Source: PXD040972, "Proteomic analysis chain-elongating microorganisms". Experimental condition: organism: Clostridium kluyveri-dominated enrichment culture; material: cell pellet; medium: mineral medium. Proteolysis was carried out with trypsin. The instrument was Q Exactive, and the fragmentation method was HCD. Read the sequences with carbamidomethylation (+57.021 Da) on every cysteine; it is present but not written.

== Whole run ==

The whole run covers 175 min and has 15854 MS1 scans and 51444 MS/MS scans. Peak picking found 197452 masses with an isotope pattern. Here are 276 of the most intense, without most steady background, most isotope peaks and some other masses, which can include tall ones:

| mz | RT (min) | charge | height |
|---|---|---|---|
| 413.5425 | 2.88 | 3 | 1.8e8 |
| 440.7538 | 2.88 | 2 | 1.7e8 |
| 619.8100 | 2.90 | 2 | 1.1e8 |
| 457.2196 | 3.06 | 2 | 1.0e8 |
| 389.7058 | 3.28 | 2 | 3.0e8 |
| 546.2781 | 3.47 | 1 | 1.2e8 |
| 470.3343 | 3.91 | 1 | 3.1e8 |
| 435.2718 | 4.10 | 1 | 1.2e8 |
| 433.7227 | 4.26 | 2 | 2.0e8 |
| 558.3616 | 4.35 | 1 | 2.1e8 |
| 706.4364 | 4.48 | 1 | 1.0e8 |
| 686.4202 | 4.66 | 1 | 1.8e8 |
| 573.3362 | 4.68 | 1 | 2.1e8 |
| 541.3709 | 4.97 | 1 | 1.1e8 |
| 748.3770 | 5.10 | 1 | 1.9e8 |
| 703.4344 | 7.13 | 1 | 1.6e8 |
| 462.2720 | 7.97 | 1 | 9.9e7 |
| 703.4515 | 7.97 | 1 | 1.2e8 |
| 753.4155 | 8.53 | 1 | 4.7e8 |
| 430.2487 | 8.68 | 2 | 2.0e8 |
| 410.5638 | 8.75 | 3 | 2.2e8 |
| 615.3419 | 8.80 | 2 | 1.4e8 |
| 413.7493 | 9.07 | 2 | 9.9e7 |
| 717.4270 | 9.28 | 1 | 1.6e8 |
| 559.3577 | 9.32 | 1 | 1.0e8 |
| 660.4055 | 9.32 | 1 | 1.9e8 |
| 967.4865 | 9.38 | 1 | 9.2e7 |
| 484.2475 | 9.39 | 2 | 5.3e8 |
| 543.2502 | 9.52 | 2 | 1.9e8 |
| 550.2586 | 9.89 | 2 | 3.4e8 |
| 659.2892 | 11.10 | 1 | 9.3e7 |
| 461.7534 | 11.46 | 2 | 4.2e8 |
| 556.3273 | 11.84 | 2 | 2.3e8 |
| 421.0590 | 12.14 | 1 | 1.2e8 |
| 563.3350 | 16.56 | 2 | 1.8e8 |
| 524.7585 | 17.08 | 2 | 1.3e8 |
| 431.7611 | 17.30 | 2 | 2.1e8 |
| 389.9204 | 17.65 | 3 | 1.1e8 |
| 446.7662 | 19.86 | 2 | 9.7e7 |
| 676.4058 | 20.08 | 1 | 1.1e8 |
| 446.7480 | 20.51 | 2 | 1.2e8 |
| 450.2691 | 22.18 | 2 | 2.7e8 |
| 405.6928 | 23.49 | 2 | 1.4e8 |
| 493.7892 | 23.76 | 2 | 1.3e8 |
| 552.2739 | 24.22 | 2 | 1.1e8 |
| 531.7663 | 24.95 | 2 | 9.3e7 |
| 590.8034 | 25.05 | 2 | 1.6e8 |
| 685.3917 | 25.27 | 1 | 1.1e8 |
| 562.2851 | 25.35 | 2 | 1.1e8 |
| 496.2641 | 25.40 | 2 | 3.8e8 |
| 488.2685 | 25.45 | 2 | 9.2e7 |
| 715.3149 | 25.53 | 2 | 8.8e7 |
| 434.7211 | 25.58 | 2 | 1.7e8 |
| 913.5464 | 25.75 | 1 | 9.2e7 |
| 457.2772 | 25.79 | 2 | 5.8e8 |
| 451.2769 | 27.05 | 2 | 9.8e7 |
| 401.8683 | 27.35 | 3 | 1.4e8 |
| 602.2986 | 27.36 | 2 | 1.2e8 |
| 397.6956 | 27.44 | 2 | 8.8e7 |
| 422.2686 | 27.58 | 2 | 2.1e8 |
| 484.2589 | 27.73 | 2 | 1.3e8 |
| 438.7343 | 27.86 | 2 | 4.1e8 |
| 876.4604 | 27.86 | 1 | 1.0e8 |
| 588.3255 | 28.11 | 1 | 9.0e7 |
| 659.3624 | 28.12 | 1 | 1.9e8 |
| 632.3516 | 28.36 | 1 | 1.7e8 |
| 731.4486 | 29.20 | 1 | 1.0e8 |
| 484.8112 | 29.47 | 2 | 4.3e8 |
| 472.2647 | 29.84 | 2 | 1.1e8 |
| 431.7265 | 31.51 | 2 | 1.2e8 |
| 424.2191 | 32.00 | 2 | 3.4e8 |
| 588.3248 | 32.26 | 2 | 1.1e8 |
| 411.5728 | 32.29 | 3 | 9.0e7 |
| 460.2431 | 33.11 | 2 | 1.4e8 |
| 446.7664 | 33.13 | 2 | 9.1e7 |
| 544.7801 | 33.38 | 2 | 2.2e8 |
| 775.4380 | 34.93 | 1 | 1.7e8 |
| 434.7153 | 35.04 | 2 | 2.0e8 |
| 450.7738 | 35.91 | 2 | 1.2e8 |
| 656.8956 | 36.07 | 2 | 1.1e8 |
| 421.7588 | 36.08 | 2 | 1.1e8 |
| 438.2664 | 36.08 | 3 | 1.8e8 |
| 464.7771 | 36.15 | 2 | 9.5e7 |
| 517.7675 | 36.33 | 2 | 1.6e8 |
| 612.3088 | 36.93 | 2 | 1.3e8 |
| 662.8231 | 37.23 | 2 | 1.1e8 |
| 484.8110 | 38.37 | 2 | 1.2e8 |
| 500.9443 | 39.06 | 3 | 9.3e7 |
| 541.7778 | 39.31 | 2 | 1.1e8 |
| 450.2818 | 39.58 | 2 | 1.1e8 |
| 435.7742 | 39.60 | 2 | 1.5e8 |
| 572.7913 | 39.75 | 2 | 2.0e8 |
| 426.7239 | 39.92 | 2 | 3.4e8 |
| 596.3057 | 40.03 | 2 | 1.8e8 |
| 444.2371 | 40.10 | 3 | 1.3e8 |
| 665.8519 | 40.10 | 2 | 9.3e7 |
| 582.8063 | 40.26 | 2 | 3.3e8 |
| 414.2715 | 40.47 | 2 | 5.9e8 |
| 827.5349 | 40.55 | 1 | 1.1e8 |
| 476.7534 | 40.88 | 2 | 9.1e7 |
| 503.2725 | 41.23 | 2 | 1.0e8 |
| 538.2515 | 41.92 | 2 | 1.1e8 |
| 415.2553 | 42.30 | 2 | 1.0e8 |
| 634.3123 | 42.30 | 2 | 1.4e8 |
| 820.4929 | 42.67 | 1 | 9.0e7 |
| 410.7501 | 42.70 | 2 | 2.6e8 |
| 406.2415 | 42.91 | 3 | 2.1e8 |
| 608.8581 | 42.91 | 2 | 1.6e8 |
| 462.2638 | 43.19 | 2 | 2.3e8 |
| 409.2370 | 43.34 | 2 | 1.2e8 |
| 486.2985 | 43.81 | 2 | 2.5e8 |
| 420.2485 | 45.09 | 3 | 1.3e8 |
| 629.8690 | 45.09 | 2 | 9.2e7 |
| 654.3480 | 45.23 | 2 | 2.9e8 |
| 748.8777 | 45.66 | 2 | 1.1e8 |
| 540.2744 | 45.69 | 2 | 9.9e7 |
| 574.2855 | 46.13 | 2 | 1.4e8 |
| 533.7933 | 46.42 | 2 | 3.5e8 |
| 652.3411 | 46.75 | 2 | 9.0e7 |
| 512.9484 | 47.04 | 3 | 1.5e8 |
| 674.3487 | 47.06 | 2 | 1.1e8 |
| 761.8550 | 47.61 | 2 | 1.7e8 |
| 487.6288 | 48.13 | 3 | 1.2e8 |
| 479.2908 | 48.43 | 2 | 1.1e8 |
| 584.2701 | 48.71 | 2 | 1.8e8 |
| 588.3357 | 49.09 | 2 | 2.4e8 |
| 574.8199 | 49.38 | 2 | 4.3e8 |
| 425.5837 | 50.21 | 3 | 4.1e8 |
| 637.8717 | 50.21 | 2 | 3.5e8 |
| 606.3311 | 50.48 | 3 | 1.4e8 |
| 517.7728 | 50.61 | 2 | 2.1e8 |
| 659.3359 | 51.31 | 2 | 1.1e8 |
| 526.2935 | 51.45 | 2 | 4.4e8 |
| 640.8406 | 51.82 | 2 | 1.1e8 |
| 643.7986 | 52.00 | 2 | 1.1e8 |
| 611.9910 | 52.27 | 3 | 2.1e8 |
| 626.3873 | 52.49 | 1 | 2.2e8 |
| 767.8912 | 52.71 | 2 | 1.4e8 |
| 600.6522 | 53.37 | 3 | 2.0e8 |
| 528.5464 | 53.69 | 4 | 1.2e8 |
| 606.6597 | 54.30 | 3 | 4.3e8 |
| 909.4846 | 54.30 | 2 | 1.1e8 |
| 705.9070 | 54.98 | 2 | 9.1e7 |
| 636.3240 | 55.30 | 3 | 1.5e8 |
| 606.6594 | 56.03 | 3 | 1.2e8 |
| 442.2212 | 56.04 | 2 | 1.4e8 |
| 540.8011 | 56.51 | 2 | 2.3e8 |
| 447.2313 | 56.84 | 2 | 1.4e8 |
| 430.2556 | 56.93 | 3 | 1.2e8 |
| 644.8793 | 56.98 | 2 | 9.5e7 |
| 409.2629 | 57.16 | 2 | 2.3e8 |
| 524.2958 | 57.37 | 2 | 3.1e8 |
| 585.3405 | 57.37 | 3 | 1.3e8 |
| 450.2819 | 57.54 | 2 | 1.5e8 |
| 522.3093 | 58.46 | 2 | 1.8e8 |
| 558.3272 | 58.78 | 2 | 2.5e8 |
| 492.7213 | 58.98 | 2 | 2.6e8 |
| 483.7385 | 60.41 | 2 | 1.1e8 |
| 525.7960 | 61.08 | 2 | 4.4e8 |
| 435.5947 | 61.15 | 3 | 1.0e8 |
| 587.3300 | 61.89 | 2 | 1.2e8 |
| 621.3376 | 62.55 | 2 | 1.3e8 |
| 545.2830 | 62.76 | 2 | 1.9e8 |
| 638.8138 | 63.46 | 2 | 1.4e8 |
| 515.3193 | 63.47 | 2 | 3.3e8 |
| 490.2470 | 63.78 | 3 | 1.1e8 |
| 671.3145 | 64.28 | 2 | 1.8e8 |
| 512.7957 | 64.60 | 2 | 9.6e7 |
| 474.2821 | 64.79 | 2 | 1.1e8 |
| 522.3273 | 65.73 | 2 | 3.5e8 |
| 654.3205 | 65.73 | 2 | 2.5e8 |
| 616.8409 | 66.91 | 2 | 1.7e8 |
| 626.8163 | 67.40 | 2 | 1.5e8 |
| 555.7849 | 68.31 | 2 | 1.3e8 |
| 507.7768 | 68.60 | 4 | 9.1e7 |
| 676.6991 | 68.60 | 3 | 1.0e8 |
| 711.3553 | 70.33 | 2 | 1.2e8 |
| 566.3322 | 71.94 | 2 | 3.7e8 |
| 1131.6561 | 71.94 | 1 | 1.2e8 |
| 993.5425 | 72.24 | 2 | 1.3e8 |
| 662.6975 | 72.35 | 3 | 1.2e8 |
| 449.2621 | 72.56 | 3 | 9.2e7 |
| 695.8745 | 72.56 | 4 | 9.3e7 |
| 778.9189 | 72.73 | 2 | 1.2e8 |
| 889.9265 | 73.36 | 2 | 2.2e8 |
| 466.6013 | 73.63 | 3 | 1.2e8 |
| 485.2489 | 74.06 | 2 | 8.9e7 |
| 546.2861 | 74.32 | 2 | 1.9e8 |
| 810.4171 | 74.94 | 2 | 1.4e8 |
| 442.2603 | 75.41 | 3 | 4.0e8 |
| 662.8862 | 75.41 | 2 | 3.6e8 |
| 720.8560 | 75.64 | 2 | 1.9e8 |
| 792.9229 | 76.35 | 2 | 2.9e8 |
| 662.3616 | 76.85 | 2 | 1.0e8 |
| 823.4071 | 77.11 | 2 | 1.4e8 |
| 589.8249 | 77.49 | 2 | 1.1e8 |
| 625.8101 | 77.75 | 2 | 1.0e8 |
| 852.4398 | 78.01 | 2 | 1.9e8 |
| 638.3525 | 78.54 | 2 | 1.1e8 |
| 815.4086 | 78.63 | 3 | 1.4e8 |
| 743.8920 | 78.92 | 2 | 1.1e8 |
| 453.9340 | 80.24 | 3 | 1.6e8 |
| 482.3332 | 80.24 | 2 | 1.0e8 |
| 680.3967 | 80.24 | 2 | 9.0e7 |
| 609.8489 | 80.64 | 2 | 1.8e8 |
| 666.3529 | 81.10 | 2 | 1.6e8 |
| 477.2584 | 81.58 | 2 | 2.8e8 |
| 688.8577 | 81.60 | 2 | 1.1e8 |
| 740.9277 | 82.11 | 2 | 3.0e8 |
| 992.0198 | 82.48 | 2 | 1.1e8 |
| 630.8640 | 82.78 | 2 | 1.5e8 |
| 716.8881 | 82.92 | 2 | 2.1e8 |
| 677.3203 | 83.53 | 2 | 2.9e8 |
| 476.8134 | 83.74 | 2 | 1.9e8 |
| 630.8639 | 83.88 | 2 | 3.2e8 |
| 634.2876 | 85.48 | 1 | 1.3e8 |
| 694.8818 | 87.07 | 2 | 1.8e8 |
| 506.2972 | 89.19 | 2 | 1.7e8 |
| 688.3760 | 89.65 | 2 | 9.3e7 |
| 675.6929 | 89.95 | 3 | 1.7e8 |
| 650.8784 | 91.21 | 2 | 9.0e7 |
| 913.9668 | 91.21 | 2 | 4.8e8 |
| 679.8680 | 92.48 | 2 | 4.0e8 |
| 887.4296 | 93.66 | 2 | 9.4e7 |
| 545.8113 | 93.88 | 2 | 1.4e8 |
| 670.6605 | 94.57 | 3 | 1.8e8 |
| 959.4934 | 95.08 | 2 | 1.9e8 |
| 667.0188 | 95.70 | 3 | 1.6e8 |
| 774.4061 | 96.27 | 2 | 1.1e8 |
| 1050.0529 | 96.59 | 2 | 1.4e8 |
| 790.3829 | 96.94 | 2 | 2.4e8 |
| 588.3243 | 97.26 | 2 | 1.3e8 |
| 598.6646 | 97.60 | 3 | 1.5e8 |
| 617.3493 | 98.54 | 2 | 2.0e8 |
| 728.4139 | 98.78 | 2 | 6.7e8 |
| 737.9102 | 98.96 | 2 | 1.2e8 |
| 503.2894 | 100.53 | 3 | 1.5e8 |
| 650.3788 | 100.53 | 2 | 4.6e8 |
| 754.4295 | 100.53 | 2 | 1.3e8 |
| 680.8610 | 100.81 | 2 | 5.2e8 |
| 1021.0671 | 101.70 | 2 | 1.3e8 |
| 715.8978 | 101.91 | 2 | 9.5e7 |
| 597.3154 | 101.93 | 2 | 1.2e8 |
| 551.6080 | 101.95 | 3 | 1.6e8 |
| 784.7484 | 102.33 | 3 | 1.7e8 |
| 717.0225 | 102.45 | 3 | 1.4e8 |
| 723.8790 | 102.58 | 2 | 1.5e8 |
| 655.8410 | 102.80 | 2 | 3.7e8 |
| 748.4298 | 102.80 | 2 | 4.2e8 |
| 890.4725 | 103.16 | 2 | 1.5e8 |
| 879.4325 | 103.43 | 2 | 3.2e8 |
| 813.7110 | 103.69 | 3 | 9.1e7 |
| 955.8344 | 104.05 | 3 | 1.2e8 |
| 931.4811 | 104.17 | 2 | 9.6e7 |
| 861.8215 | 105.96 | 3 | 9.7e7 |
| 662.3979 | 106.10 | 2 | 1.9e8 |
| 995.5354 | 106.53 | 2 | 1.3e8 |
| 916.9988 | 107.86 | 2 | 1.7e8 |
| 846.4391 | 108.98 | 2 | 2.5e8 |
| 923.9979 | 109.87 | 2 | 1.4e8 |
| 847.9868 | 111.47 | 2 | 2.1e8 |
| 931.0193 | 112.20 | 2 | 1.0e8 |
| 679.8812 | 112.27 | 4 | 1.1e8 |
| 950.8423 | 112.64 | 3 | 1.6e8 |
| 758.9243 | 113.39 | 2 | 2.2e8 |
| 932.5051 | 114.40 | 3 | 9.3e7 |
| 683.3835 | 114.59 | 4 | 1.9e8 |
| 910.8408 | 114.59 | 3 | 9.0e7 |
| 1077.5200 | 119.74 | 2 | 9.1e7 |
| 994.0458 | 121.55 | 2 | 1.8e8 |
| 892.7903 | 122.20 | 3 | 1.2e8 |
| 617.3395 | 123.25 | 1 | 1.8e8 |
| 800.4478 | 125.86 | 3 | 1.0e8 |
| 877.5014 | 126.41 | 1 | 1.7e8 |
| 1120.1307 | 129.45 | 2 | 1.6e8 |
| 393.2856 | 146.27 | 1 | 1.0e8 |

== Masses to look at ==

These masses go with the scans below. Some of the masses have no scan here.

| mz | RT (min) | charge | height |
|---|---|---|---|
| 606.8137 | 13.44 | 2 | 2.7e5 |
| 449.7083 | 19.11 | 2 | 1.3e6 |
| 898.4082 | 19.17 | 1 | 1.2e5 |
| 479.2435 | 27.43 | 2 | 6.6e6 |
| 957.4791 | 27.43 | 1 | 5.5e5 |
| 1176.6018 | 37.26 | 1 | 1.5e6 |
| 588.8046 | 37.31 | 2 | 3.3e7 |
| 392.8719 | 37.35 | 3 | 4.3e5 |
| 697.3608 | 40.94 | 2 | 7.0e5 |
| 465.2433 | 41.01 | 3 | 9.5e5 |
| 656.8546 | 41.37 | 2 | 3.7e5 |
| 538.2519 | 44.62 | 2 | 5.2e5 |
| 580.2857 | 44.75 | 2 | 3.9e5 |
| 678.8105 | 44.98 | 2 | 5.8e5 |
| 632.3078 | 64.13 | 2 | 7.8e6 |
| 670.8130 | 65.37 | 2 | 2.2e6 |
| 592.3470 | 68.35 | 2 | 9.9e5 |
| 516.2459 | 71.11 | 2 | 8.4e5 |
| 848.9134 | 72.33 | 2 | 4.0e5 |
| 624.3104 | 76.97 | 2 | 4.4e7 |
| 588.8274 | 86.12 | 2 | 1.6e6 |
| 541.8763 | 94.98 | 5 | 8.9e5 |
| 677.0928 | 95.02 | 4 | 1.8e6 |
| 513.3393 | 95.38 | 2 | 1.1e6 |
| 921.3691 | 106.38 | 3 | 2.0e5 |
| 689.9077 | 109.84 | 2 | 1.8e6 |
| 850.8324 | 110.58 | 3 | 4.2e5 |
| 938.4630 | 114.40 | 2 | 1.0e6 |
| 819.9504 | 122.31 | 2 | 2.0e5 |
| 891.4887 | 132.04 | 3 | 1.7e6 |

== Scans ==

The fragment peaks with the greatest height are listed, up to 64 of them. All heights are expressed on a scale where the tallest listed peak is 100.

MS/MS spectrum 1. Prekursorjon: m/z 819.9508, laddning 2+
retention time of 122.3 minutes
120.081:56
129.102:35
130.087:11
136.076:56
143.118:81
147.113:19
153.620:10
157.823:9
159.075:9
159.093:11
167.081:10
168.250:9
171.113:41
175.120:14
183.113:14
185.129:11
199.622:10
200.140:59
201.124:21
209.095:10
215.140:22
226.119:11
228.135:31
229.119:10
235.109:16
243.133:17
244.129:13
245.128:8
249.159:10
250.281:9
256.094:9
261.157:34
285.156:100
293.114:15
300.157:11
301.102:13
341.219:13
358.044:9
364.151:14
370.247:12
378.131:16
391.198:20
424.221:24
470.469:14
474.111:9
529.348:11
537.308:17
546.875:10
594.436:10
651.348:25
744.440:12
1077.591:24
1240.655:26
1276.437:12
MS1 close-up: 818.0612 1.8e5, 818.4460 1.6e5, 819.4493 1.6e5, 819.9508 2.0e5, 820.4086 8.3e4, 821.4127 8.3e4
Rank 1: GINIYEALINLYNK at M+1 [0.99]
Assignments: 129.102 -> y1-H2O+, 130.087 -> y1-NH3+, 136.076 -> imm(Y), 143.118 -> a2+, 147.113 -> y1+, 171.113 -> b2+, 185.129 -> internal-AL, 200.140 -> internal-IN-CO, 228.135 -> internal-IN, 244.129 -> y2-NH3+, 261.157 -> y2+, 285.156 -> b3+, 293.114 -> internal-YE, 341.219 -> internal-INI, 364.151 -> internal-YEA, 391.198 -> internal-NIY, 424.221 -> y3+, 537.308 -> y4+, 651.348 -> y5+, 1077.591 -> y9+, 1240.655 -> y10+

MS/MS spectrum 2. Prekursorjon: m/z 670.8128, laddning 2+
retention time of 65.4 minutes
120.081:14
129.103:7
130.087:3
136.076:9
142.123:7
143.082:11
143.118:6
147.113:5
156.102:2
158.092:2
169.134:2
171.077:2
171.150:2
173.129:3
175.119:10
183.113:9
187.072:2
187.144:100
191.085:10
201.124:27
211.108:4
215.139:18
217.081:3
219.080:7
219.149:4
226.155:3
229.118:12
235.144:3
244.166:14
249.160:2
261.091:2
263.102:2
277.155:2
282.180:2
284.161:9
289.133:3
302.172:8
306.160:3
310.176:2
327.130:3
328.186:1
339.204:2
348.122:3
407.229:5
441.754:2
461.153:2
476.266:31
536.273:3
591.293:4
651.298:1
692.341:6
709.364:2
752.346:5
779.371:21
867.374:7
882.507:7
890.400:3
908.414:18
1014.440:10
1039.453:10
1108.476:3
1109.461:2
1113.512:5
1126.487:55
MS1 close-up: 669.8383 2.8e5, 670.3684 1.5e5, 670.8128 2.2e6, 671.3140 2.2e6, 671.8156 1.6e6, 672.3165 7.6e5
Rank 1: TISMESTDGLMR [0.99]
Assignments: 158.092 -> y1-NH3+, 173.129 -> internal-IS-CO, 175.119 -> y1+, 183.113 -> internal-IS-H2O, 187.144 -> a2+, 191.085 -> internal-SM-CO, 201.124 -> internal-IS, 215.139 -> b2+, 217.081 -> internal-ES, 219.080 -> internal-SM, 261.091 -> internal-ME, 284.161 -> b3-H2O+, 289.133 -> y2-NH3+, 302.172 -> b3+, 306.160 -> y2+, 348.122 -> internal-SME, 476.266 -> y4+, 591.293 -> y5+, 692.341 -> y6+, 779.371 -> y7+, 890.400 -> y8-H2O+, 908.414 -> y8+, 1039.453 -> y9+, 1108.476 -> y10-H2O+, 1109.461 -> y10-NH3+, 1126.487 -> y10+

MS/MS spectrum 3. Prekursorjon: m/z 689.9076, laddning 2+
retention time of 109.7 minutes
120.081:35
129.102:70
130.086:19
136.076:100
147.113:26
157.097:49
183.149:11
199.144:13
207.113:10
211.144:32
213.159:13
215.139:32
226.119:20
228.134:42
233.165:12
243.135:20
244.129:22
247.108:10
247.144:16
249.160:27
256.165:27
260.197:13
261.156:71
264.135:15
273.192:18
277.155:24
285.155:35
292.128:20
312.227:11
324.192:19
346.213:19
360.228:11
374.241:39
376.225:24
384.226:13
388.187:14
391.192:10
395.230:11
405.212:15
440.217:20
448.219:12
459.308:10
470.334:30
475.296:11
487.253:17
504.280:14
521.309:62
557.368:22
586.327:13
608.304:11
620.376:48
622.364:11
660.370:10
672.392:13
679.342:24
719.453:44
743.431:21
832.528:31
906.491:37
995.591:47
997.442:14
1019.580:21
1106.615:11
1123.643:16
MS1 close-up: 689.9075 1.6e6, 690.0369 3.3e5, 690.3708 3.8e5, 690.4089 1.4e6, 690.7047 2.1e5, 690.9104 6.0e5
Rank 1: VGVQYIVVFLNK [0.99]
Assignments: 120.081 -> imm(F), 129.102 -> a2+, 130.086 -> y1-NH3+, 136.076 -> imm(Y), 147.113 -> y1+, 157.097 -> b2+, 199.144 -> internal-VV, 213.159 -> internal-IV, 228.134 -> internal-VQ, 244.129 -> y2-NH3+, 247.144 -> internal-VF, 249.160 -> internal-YI-CO, 256.165 -> b3+, 261.156 -> y2+, 264.135 -> internal-QY-CO, 277.155 -> internal-YI, 285.155 -> internal-GVQ, 292.128 -> internal-QY, 312.227 -> internal-IVV, 346.213 -> internal-VVF, 360.228 -> y6++, 374.241 -> y3+, 376.225 -> internal-YIV, 384.226 -> b4+, 405.212 -> internal-QYI, 448.219 -> internal-GVQY, 504.280 -> y4-NH3+, 521.309 -> y4+, 620.376 -> y5+, 660.370 -> b6+, 832.528 -> y7+, 995.591 -> y8+, 1106.615 -> y9-NH3+, 1123.643 -> y9+

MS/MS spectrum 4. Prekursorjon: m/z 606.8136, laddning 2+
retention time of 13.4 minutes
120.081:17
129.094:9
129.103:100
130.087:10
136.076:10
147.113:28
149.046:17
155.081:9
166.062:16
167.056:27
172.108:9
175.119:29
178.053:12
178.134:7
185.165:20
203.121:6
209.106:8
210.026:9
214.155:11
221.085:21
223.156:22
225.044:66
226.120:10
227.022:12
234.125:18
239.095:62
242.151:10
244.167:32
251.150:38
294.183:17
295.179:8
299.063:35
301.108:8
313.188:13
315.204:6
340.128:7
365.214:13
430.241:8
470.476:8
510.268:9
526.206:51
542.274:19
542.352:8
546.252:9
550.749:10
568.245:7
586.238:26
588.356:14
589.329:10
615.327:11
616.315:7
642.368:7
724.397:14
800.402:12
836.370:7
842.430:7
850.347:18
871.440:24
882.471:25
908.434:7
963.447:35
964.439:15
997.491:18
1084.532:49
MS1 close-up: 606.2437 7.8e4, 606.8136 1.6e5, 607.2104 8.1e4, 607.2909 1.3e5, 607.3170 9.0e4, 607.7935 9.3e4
Rank 1: KSDGTTIYATR [0.90]
Assignments: 136.076 -> imm(Y), 175.119 -> y1+, 510.268 -> y4+, 724.397 -> y6+, 882.471 -> y8+, 997.491 -> y9+, 1084.532 -> y10+

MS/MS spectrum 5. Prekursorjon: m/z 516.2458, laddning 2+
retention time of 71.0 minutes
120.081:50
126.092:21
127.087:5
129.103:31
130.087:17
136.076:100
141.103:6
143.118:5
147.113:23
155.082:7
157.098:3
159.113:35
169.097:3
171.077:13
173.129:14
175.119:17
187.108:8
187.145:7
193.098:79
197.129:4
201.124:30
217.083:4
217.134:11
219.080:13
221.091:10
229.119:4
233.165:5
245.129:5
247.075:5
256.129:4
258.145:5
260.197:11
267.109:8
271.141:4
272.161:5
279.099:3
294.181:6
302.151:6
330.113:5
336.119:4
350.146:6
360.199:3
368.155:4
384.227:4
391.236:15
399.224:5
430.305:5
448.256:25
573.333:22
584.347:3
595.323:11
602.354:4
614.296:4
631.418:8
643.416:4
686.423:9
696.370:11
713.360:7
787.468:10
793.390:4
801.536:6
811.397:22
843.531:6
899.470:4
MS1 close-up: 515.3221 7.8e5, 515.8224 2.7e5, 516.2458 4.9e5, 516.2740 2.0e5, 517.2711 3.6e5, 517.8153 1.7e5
Rank 1: GYDTFGPFK [0.99]
Assignments: 120.081 -> imm(F), 127.087 -> internal-GP-CO, 129.103 -> y1-H2O+, 130.087 -> y1-NH3+, 136.076 -> imm(Y), 147.113 -> y1+, 155.082 -> internal-GP, 193.098 -> a2+, 217.083 -> internal-DT, 217.134 -> internal-PF-CO, 221.091 -> b2+, 245.129 -> internal-PF, 279.099 -> internal-YD, 294.181 -> y2+, 302.151 -> internal-FGP, 336.119 -> b3+, 391.236 -> y3+, 448.256 -> y4+, 595.323 -> y5+, 696.370 -> y6+, 793.390 -> y7-H2O+, 811.397 -> y7+

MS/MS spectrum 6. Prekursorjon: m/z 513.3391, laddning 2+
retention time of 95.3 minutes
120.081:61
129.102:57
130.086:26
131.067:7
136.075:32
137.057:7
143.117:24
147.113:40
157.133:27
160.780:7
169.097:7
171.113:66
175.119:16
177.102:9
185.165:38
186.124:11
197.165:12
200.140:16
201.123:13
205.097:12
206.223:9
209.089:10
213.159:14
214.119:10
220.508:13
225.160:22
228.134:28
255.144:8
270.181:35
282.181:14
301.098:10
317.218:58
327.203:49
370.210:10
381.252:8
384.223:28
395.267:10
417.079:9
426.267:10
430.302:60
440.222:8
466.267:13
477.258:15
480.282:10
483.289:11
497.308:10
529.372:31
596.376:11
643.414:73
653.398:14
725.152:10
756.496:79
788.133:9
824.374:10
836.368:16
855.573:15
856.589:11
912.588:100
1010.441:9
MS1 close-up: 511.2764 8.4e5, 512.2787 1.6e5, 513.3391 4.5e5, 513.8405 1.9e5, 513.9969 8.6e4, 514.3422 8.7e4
Rank 1: IGVINVLGLK [0.99]
Assignments: 129.102 -> y1-H2O+, 130.086 -> y1-NH3+, 143.117 -> a2+, 147.113 -> y1+, 171.113 -> b2+, 185.165 -> internal-VI-CO, 186.124 -> internal-NV-CO, 200.140 -> internal-IN-CO, 213.159 -> internal-VI, 214.119 -> internal-NV, 228.134 -> internal-IN, 270.181 -> b3+, 317.218 -> y3+, 327.203 -> internal-VIN, 384.223 -> internal-GVIN, 430.302 -> y4+, 480.282 -> b5-NH3+, 497.308 -> b5+, 529.372 -> y5+, 596.376 -> b6+, 643.414 -> y6+, 756.496 -> y7+, 855.573 -> y8+, 912.588 -> y9+

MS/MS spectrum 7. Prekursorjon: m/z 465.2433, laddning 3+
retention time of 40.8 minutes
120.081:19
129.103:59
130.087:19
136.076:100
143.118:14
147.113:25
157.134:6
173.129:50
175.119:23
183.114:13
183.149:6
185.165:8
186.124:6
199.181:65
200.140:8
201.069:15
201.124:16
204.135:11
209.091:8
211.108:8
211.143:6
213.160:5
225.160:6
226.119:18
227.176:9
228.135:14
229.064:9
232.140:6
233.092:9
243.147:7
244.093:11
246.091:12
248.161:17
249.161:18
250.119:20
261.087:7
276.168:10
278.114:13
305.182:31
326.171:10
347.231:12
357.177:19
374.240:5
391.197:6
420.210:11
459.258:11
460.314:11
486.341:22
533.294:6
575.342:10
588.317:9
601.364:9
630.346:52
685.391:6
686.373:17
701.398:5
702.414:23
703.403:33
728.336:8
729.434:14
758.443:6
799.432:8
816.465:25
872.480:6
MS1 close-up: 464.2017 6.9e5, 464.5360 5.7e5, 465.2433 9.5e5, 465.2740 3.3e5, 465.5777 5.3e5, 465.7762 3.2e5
Rank 1: MNYLNKPLDTGK [0.99]
Assignments: 129.103 -> y1-H2O+, 130.087 -> y1-NH3+, 136.076 -> imm(Y), 147.113 -> y1+, 186.124 -> y2-H2O+, 204.135 -> y2+, 229.064 -> b2-NH3+, 246.091 -> b2+, 305.182 -> y3+, 326.171 -> internal-PLD, 391.197 -> internal-NYL, 420.210 -> y4+, 533.294 -> y5+, 630.346 -> y6+, 758.443 -> y7+, 872.480 -> y8+

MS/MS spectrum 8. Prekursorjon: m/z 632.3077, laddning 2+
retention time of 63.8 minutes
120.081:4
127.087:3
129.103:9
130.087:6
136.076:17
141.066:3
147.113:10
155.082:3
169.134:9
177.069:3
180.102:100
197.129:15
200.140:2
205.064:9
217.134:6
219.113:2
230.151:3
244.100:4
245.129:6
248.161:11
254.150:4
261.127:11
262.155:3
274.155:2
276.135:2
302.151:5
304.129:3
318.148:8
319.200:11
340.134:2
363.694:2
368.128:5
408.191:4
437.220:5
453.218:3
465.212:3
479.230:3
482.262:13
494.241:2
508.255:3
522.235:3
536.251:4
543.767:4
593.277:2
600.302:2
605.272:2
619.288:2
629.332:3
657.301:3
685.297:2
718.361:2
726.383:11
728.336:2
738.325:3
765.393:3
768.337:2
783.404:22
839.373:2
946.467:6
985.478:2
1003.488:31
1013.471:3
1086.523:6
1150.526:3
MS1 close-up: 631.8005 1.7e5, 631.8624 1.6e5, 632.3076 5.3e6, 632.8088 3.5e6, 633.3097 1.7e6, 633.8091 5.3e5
Rank 1: IM[Oxidation]GYGPFYATK [0.99]
Assignments: 120.081 -> imm(F), 129.103 -> y1-H2O+, 130.087 -> y1-NH3+, 136.076 -> imm(Y), 147.113 -> y1+, 197.129 -> b2-CH4SO+, 230.151 -> y2-H2O+, 248.161 -> y2+, 254.150 -> b3-CH4SO+, 261.127 -> b2+, 302.151 -> internal-GPF, 318.148 -> b3+, 319.200 -> y3+, 363.694 -> y6++, 368.128 -> internal-M[Oxidation]GY, 408.191 -> internal-PFY, 465.212 -> internal-YGPF, 479.230 -> internal-PFYA, 482.262 -> y4+, 629.332 -> y5+, 718.361 -> b7-CH4SO+, 726.383 -> y6+, 765.393 -> y7-H2O+, 783.404 -> y7+, 946.467 -> y8+, 985.478 -> y9-H2O+, 1003.488 -> y9+, 1086.523 -> y10-CH4SO+, 1150.526 -> y10+

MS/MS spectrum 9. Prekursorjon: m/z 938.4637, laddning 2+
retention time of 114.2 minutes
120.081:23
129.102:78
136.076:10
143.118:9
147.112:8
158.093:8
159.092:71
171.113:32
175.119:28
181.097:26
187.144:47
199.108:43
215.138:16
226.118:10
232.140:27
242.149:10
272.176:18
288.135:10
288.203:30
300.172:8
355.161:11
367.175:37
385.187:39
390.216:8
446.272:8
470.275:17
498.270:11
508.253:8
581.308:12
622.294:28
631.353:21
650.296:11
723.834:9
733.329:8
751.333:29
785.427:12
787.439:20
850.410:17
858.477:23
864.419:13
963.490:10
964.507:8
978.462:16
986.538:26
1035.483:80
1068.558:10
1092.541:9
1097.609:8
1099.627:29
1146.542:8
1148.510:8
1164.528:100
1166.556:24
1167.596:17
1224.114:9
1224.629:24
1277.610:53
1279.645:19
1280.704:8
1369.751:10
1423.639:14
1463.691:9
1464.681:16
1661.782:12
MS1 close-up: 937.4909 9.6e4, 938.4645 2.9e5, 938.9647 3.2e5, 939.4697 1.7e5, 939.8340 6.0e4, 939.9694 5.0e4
Rank 1: TLPTWLEGNIENFEGR [0.99]
Assignments: 120.081 -> imm(F), 158.093 -> y1-NH3+, 159.092 -> imm(W), 171.113 -> internal-PT-CO, 175.119 -> y1+, 181.097 -> internal-PT-H2O, 187.144 -> a2+, 199.108 -> internal-PT, 215.138 -> b2+, 232.140 -> y2+, 272.176 -> internal-WL-CO, 288.135 -> internal-TW, 300.172 -> internal-WL, 367.175 -> internal-PTW-H2O, 385.187 -> internal-PTW, 498.270 -> internal-LPTW, 508.253 -> y4+, 581.308 -> b5-H2O+, 622.294 -> y5+, 723.834 -> y12-NH3++, 733.329 -> y6-H2O+, 751.333 -> y6+, 864.419 -> y7+, 978.462 -> y8+, 1035.483 -> y9+, 1164.528 -> y10+, 1277.610 -> y11+, 1463.691 -> y12+, 1661.782 -> y14+

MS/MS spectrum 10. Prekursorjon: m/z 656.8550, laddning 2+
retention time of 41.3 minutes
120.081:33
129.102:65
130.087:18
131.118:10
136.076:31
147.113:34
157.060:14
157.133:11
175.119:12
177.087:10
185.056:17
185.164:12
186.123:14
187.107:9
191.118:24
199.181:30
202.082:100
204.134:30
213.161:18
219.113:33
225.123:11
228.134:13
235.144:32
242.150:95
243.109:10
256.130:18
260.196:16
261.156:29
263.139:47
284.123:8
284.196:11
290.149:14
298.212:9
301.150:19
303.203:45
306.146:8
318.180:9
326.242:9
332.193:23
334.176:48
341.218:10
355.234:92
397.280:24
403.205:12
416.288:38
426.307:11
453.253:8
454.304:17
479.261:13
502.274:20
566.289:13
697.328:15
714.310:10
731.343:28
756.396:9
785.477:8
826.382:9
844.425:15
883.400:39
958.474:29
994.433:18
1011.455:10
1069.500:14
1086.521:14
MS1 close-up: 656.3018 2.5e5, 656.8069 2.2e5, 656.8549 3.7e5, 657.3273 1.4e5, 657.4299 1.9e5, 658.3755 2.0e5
Rank 1: LLQNINDVNNR [0.99]
Assignments: 175.119 -> y1+, 199.181 -> a2+, 355.234 -> b3+, 403.205 -> y3+, 502.274 -> y4+, 714.310 -> y6-NH3+, 731.343 -> y6+, 844.425 -> y7+, 958.474 -> y8+, 1069.500 -> y9-NH3+, 1086.521 -> y9+

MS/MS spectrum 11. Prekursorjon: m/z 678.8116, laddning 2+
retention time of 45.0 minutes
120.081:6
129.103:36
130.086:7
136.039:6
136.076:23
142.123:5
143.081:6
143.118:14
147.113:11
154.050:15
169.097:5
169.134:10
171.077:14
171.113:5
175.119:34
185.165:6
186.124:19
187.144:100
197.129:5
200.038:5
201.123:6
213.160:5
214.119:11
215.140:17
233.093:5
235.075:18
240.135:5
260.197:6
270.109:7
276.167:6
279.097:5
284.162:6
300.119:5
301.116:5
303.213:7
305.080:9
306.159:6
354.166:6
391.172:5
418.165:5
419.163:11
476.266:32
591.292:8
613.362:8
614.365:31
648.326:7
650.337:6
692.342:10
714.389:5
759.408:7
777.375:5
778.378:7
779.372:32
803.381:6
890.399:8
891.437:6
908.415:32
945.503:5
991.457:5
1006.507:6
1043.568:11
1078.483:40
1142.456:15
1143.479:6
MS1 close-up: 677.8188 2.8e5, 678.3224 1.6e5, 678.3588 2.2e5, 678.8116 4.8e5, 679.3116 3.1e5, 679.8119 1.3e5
Against scan 2, this peptide measures about 16.00 Da heavier. Recurring here: scan 2's b2+, y1+, y2+, y4+, y5+, y6+, y7+ and y8+.
Rank 1: TISM[Oxidation]ESTDGLMR [0.99]
Assignments: 175.119 -> y1+, 187.144 -> a2+, 197.129 -> b2-H2O+, 215.140 -> b2+, 284.162 -> b3-H2O+, 306.159 -> y2+, 476.266 -> y4+, 591.292 -> y5+, 692.342 -> y6+, 779.372 -> y7+, 890.399 -> y8-H2O+, 908.415 -> y8+, 991.457 -> y9-CH4SO+, 1078.483 -> y10-CH4SO+

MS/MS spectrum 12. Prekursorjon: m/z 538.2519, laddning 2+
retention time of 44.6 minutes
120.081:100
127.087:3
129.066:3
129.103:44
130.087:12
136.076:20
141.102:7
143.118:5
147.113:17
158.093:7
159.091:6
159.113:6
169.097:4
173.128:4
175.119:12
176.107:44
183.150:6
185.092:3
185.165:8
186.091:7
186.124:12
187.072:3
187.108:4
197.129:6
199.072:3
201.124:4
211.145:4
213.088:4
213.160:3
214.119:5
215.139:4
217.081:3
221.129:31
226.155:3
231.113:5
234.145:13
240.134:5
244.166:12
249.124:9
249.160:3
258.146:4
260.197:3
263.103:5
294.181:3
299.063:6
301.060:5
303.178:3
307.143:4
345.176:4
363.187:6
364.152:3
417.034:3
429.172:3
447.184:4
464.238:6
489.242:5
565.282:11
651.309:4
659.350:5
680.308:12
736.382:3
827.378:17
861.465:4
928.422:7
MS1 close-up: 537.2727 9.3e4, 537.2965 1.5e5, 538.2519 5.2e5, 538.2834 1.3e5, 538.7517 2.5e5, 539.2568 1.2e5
Rank 1: FTFDTTESK [0.99]
Assignments: 120.081 -> imm(F), 129.103 -> y1-H2O+, 130.087 -> y1-NH3+, 147.113 -> y1+, 199.072 -> internal-DT-H2O, 217.081 -> internal-DT, 221.129 -> a2+, 231.113 -> b2-H2O+, 234.145 -> y2+, 249.124 -> b2+, 263.103 -> internal-FD, 345.176 -> y3-H2O+, 363.187 -> y3+, 364.152 -> internal-TFD, 464.238 -> y4+, 565.282 -> y5+, 680.308 -> y6+, 827.378 -> y7+, 928.422 -> y8+

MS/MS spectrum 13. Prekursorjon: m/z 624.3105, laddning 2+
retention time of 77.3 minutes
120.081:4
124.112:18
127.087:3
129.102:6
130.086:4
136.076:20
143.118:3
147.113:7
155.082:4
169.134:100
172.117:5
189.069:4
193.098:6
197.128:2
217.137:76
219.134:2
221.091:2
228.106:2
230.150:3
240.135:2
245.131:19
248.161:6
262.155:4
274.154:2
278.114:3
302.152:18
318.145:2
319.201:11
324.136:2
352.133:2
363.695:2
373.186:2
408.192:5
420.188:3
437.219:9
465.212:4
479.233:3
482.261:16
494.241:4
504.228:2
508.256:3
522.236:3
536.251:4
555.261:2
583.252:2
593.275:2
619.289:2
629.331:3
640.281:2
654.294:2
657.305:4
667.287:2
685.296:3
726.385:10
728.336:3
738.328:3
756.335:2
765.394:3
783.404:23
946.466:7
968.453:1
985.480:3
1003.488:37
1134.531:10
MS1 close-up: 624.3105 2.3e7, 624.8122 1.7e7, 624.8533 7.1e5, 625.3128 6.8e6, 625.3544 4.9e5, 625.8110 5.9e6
Against scan 8, this peptide measures about 15.99 Da lighter. Recurring here: scan 8's y3+, y4+, y5+, y6+, y6++, y7+, y8+ and y9+. Shifted by that mass: scan 8's b2+ to 245.131, b3+ to 302.152, y10+ to 1134.531.
Rank 1: IMGYGPFYATK [0.99]
Assignments: 120.081 -> imm(F), 127.087 -> internal-GP-CO, 129.102 -> y1-H2O+, 130.086 -> y1-NH3+, 136.076 -> imm(Y), 147.113 -> y1+, 155.082 -> internal-GP, 189.069 -> internal-MG, 193.098 -> internal-GY-CO, 217.137 -> a2+, 221.091 -> internal-GY, 230.150 -> y2-H2O+, 245.131 -> b2+, 248.161 -> y2+, 274.154 -> a3+, 278.114 -> internal-GYG, 302.152 -> b3+, 318.145 -> internal-YGP, 319.201 -> y3+, 352.133 -> internal-MGY, 363.695 -> y6++, 408.192 -> internal-PFY, 437.219 -> a4+, 465.212 -> b4+, 482.261 -> y4+, 494.241 -> a5+, 504.228 -> b5-H2O+, 522.236 -> b5+, 619.289 -> b6+, 629.331 -> y5+, 726.385 -> y6+, 765.394 -> y7-H2O+, 783.404 -> y7+, 946.466 -> y8+, 985.480 -> y9-H2O+, 1003.488 -> y9+, 1134.531 -> y10+

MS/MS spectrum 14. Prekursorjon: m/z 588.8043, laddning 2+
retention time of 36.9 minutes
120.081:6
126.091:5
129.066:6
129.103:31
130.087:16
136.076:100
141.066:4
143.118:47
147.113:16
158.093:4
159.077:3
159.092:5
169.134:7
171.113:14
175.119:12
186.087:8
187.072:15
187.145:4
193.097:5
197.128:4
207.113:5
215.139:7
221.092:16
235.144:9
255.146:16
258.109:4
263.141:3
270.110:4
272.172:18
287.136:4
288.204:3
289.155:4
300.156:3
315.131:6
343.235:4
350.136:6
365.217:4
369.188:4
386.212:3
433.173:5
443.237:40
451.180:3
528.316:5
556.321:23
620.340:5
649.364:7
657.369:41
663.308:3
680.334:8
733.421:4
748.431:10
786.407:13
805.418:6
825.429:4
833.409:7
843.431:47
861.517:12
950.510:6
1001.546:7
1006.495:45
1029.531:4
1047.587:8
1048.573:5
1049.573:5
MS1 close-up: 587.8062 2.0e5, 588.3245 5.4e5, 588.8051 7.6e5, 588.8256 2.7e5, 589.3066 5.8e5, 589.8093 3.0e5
Rank 1: AVYGETIGNPR [0.99]
Assignments: 136.076 -> imm(Y), 143.118 -> a2+, 158.093 -> y1-NH3+, 159.077 -> internal-GE-CO, 171.113 -> b2+, 175.119 -> y1+, 187.072 -> internal-GE, 187.145 -> internal-TI-CO, 193.097 -> internal-YG-CO, 197.128 -> internal-TI-H2O, 215.139 -> internal-TI, 221.092 -> internal-YG, 235.144 -> internal-VY-CO, 255.146 -> y2-NH3+, 263.141 -> internal-VY, 272.172 -> y2+, 350.136 -> internal-YGE, 369.188 -> y3-NH3+, 386.212 -> y3+, 443.237 -> y4+, 451.180 -> internal-YGET, 556.321 -> y5+, 657.369 -> y6+, 786.407 -> y7+, 825.429 -> y8-H2O+, 843.431 -> y8+, 1006.495 -> y9+

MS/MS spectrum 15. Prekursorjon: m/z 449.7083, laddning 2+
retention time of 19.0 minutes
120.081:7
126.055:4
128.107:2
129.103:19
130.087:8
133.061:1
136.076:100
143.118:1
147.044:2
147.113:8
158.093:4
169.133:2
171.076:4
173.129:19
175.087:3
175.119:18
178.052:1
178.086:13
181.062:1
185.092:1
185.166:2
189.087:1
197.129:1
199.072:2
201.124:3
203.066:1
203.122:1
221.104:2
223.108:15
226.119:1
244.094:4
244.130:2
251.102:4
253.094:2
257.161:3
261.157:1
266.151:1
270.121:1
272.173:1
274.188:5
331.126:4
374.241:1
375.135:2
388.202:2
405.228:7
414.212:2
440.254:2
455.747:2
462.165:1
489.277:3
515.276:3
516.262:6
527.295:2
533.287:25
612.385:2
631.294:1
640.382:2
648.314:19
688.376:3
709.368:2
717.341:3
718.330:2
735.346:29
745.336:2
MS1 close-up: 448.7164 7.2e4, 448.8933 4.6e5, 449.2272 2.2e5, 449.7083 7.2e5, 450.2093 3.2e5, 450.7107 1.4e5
Rank 1: YSDQMVR [0.99]
Assignments: 136.076 -> imm(Y), 158.093 -> y1-NH3+, 175.119 -> y1+, 203.066 -> internal-SD, 223.108 -> a2+, 244.094 -> internal-DQ, 251.102 -> b2+, 257.161 -> y2-NH3+, 274.188 -> y2+, 331.126 -> internal-SDQ, 375.135 -> internal-DQM, 388.202 -> y3-NH3+, 405.228 -> y3+, 462.165 -> internal-SDQM, 515.276 -> y4-H2O+, 516.262 -> y4-NH3+, 533.287 -> y4+, 631.294 -> y5-NH3+, 648.314 -> y5+, 717.341 -> y6-H2O+, 735.346 -> y6+

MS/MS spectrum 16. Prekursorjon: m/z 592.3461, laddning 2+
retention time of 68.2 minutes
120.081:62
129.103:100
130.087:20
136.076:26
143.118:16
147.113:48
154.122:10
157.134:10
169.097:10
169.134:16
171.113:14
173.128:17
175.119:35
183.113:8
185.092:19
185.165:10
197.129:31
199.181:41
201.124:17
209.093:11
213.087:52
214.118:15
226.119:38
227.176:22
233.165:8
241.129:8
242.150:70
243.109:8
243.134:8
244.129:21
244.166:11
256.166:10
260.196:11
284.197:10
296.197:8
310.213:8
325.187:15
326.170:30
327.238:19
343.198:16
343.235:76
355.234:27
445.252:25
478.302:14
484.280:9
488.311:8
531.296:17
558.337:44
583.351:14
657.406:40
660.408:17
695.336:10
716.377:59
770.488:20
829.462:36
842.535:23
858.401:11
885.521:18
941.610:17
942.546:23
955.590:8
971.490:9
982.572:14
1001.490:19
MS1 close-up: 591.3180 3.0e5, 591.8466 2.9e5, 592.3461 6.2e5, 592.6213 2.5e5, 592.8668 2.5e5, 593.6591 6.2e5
Rank 1: AGILIGQGMPVK [0.99]
Assignments: 129.103 -> y1-H2O+, 130.087 -> y1-NH3+, 147.113 -> y1+, 242.150 -> b3+, 243.109 -> internal-GQG, 284.197 -> internal-GIL, 327.238 -> a4+, 343.235 -> y3+, 355.234 -> b4+, 531.296 -> y5+, 716.377 -> y7+, 829.462 -> y8+, 942.546 -> y9+

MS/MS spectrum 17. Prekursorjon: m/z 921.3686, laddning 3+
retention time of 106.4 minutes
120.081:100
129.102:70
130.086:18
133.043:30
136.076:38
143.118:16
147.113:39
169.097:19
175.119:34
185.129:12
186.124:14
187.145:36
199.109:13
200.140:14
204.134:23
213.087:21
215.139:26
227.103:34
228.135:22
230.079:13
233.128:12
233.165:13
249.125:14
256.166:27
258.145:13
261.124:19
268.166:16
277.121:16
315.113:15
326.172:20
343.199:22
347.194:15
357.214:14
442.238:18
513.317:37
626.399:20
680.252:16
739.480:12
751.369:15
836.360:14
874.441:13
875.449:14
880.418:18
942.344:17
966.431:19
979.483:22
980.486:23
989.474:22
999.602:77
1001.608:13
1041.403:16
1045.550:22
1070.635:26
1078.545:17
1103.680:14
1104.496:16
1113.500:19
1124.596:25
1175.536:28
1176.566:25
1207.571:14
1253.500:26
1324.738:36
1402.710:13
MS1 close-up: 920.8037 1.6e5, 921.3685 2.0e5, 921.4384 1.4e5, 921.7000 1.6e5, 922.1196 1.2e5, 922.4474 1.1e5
Rank 1: ATCISCGLCPEVCPDVFDMDDDGK at M+1 [0.80] or something unlisted [0.20]
Assignments: 120.081 -> imm(F), 129.102 -> y1-H2O+, 130.086 -> y1-NH3+, 133.043 -> imm(C(cam)), 147.113 -> y1+, 186.124 -> y2-H2O+, 204.134 -> y2+, 315.113 -> b3-H2O+, 680.252 -> y6+, 942.344 -> y8+, 1041.403 -> y9+, 1253.500 -> y11+

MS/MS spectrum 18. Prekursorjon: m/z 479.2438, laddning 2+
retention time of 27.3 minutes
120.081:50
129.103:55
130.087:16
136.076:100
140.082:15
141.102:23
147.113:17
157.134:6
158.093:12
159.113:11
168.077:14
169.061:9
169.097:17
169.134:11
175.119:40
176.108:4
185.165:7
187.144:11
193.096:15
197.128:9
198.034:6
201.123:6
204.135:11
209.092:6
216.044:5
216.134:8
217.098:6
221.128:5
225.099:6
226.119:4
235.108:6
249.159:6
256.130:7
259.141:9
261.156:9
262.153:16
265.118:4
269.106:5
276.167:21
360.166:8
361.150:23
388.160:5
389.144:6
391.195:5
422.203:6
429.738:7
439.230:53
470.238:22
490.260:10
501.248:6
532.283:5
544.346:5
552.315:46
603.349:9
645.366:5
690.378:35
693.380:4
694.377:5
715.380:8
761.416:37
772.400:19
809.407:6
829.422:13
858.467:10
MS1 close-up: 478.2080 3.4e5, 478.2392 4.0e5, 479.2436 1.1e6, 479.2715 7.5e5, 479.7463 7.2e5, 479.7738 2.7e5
Rank 1: QGGYLYTR [0.99]
Assignments: 136.076 -> imm(Y), 158.093 -> a2+, 168.077 -> b2-H2O+, 169.061 -> b2-NH3+, 175.119 -> y1+, 225.099 -> b3-H2O+, 259.141 -> y2-NH3+, 265.118 -> internal-YT, 276.167 -> y2+, 388.160 -> b4-H2O+, 389.144 -> b4-NH3+, 391.195 -> internal-GGYL, 422.203 -> y3-NH3+, 439.230 -> y3+, 470.238 -> precursor-H2O++, 501.248 -> b5-H2O+, 552.315 -> y4+, 715.380 -> y5+, 772.400 -> y6+, 829.422 -> y7+

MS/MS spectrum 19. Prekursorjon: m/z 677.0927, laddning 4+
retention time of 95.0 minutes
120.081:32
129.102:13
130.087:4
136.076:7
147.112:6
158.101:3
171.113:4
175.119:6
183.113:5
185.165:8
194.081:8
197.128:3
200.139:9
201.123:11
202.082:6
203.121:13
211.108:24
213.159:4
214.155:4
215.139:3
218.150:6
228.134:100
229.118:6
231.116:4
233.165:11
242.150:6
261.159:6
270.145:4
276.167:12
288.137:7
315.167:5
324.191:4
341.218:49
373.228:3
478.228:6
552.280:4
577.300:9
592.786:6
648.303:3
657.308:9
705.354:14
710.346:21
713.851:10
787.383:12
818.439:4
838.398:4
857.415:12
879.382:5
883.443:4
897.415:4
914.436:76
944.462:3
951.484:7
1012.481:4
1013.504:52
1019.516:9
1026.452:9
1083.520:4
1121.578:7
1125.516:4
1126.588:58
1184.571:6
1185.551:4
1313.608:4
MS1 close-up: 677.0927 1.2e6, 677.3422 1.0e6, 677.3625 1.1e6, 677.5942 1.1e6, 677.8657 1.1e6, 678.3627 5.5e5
Rank 1: KEGYVQISNIFLETAENEREHAK [0.99]
Assignments: 120.081 -> imm(F), 129.102 -> y1-H2O+, 130.087 -> y1-NH3+, 136.076 -> imm(Y), 147.112 -> y1+, 200.139 -> y2-H2O+, 201.123 -> y2-NH3+, 218.150 -> y2+, 315.167 -> b3+, 341.218 -> internal-VQI, 478.228 -> b4+, 577.300 -> b5+, 592.786 -> y10++, 648.303 -> y11-H2O++, 657.308 -> y11++, 705.354 -> b6+, 713.851 -> y12++, 787.383 -> y13++, 818.439 -> b7+, 883.443 -> y7+, 944.462 -> y16++, 1012.481 -> y8+, 1019.516 -> b9+, 1083.520 -> y9+, 1184.571 -> y10+, 1313.608 -> y11+

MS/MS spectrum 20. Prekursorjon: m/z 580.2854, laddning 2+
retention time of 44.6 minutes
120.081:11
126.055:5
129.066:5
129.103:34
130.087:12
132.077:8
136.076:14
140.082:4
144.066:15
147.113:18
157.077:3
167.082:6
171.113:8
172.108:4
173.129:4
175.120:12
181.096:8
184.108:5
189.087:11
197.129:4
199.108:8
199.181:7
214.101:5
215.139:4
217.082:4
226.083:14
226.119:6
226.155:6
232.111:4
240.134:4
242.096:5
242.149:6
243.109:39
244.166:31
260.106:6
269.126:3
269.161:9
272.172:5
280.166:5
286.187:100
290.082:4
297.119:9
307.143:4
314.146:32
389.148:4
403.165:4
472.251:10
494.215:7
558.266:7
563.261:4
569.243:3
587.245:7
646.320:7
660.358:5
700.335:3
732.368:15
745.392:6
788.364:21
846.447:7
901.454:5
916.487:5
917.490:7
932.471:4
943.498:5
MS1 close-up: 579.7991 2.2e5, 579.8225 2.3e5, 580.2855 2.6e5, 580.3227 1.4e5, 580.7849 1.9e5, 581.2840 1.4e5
Rank 1: DTPTVCEIPK [0.99]
Assignments: 129.103 -> y1-H2O+, 130.087 -> y1-NH3+, 147.113 -> y1+, 189.087 -> a2+, 217.082 -> b2+, 226.155 -> y2-H2O+, 244.166 -> y2+, 472.251 -> y8++, 646.320 -> y5+, 745.392 -> y6+, 846.447 -> y7+, 943.498 -> y8+

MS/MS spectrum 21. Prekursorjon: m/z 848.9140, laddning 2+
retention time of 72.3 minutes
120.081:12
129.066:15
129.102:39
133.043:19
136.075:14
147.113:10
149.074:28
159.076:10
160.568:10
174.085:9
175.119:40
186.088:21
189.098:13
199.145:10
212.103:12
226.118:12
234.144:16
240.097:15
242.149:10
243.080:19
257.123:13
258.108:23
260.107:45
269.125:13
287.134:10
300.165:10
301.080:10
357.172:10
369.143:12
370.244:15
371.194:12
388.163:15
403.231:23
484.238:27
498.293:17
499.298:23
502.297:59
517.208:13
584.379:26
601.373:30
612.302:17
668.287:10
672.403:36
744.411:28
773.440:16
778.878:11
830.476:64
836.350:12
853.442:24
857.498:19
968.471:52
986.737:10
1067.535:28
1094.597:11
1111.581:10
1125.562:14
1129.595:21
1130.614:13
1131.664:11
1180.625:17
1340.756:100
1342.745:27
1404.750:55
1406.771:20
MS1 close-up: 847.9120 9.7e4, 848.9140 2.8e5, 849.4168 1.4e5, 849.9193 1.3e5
Rank 1: MQQELVDLQQSYSK [0.99]
Assignments: 129.102 -> y1-H2O+, 136.075 -> imm(Y), 147.113 -> y1+, 234.144 -> y2+, 243.080 -> b2-NH3+, 260.107 -> b2+, 371.194 -> internal-QEL, 388.163 -> b3+, 484.238 -> y4+, 517.208 -> b4+, 612.302 -> y5+, 853.442 -> y7+, 968.471 -> y8+, 1067.535 -> y9+, 1180.625 -> y10+

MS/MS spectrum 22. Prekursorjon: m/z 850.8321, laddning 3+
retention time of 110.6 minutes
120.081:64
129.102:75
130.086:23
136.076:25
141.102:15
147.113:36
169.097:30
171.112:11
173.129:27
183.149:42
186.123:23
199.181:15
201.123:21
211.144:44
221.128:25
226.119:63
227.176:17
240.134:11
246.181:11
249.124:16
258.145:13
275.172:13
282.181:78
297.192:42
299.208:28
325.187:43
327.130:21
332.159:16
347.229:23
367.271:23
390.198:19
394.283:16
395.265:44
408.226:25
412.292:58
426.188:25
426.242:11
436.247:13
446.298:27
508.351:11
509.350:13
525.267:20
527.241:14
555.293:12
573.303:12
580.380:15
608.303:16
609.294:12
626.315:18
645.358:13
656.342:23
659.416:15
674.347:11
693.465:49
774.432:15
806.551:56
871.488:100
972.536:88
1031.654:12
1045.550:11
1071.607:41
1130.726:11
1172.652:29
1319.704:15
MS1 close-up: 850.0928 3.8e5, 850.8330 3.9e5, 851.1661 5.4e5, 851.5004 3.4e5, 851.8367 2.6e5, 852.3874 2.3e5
Rank 1: IGKLPIAIPAGVTFTVTPDNVVTVK [0.99]
Assignments: 120.081 -> imm(F), 129.102 -> y1-H2O+, 130.086 -> y1-NH3+, 141.102 -> b3-H2O++, 147.113 -> y1+, 169.097 -> internal-PA, 171.112 -> b2+, 173.129 -> internal-VT-CO, 183.149 -> internal-LP-CO, 186.123 -> internal-GK, 201.123 -> internal-VT, 211.144 -> internal-LP, 221.128 -> internal-TF-CO, 226.119 -> internal-PAG, 240.134 -> internal-GVT-H2O, 246.181 -> y2+, 249.124 -> internal-TF, 258.145 -> internal-GVT, 282.181 -> b3-NH3+, 299.208 -> b3+, 325.187 -> internal-PAGV, 327.130 -> internal-PDN, 347.229 -> y3+, 394.283 -> b4-H2O+, 395.265 -> b4-NH3+, 412.292 -> b4+, 436.247 -> y8++, 446.298 -> y4+, 509.350 -> b5+, 525.267 -> internal-PDNVV, 573.303 -> internal-PAGVTF, 626.315 -> internal-PDNVVT, 659.416 -> y6+, 693.465 -> b7+, 774.432 -> y7+, 806.551 -> b8+, 871.488 -> y8+, 972.536 -> y9+, 1031.654 -> b11+, 1071.607 -> y10+, 1130.726 -> b12+, 1172.652 -> y11+

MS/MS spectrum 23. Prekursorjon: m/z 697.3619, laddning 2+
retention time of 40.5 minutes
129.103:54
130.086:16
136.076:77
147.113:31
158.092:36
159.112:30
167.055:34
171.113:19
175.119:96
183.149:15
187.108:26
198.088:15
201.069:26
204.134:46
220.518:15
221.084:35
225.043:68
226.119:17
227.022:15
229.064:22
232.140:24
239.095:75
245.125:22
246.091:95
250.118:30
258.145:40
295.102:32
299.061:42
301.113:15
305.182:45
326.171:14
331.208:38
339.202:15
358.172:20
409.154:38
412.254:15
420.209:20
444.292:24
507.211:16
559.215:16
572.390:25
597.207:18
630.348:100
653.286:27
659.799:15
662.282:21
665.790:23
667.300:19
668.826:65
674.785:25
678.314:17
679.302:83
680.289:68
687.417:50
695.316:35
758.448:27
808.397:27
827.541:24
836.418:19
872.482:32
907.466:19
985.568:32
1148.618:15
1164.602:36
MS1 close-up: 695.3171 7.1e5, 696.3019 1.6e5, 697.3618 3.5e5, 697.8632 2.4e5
The same neutral mass as scan 7, at another charge and at about the same time. Shared peaks include scan 7's b2+, y1+, y2+, y3+, y4+, y6+ and y8+.
Rank 1: MNYLNKPLDTGK [0.99]
Assignments: 129.103 -> y1-H2O+, 130.086 -> y1-NH3+, 136.076 -> imm(Y), 147.113 -> y1+, 187.108 -> y2-NH3+, 204.134 -> y2+, 229.064 -> b2-NH3+, 246.091 -> b2+, 305.182 -> y3+, 326.171 -> internal-PLD, 409.154 -> b3+, 420.209 -> y4+, 630.348 -> y6+, 872.482 -> y8+, 985.568 -> y9+

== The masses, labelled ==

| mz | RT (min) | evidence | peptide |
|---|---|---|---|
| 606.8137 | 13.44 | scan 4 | KSDGTTIYATR |
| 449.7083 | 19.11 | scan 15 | YSDQMVR |
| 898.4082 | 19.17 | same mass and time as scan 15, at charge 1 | YSDQMVR |
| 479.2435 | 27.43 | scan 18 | QGGYLYTR |
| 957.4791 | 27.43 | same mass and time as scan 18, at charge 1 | QGGYLYTR |
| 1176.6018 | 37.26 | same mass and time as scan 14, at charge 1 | AVYGETIGNPR |
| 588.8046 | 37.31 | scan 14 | AVYGETIGNPR |
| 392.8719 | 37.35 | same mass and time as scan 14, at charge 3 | AVYGETIGNPR |
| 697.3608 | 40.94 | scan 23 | MNYLNKPLDTGK |
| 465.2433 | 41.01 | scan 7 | MNYLNKPLDTGK |
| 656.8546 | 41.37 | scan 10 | LLQNINDVNNR |
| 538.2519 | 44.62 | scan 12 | FTFDTTESK |
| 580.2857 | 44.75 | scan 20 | DTPTVCEIPK |
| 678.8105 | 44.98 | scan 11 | TISM[Oxidation]ESTDGLMR |
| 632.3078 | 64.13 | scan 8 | IM[Oxidation]GYGPFYATK |
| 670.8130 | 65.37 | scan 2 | TISMESTDGLMR |
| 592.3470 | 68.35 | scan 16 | AGILIGQGMPVK |
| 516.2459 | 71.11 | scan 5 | GYDTFGPFK |
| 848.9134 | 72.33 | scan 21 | MQQELVDLQQSYSK |
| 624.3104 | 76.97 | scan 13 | IMGYGPFYATK |
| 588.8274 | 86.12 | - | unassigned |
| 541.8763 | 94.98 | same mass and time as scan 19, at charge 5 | KEGYVQISNIFLETAENEREHAK |
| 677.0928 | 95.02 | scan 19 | KEGYVQISNIFLETAENEREHAK |
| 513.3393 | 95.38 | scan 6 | IGVINVLGLK |
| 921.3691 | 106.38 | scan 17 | ATCISCGLCPEVCPDVFDMDDDGK at M+1 (uncertain) |
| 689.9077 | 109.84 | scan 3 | VGVQYIVVFLNK |
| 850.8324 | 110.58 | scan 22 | IGKLPIAIPAGVTFTVTPDNVVTVK |
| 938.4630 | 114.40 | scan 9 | TLPTWLEGNIENFEGR |
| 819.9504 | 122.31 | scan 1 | GINIYEALINLYNK at M+1 |
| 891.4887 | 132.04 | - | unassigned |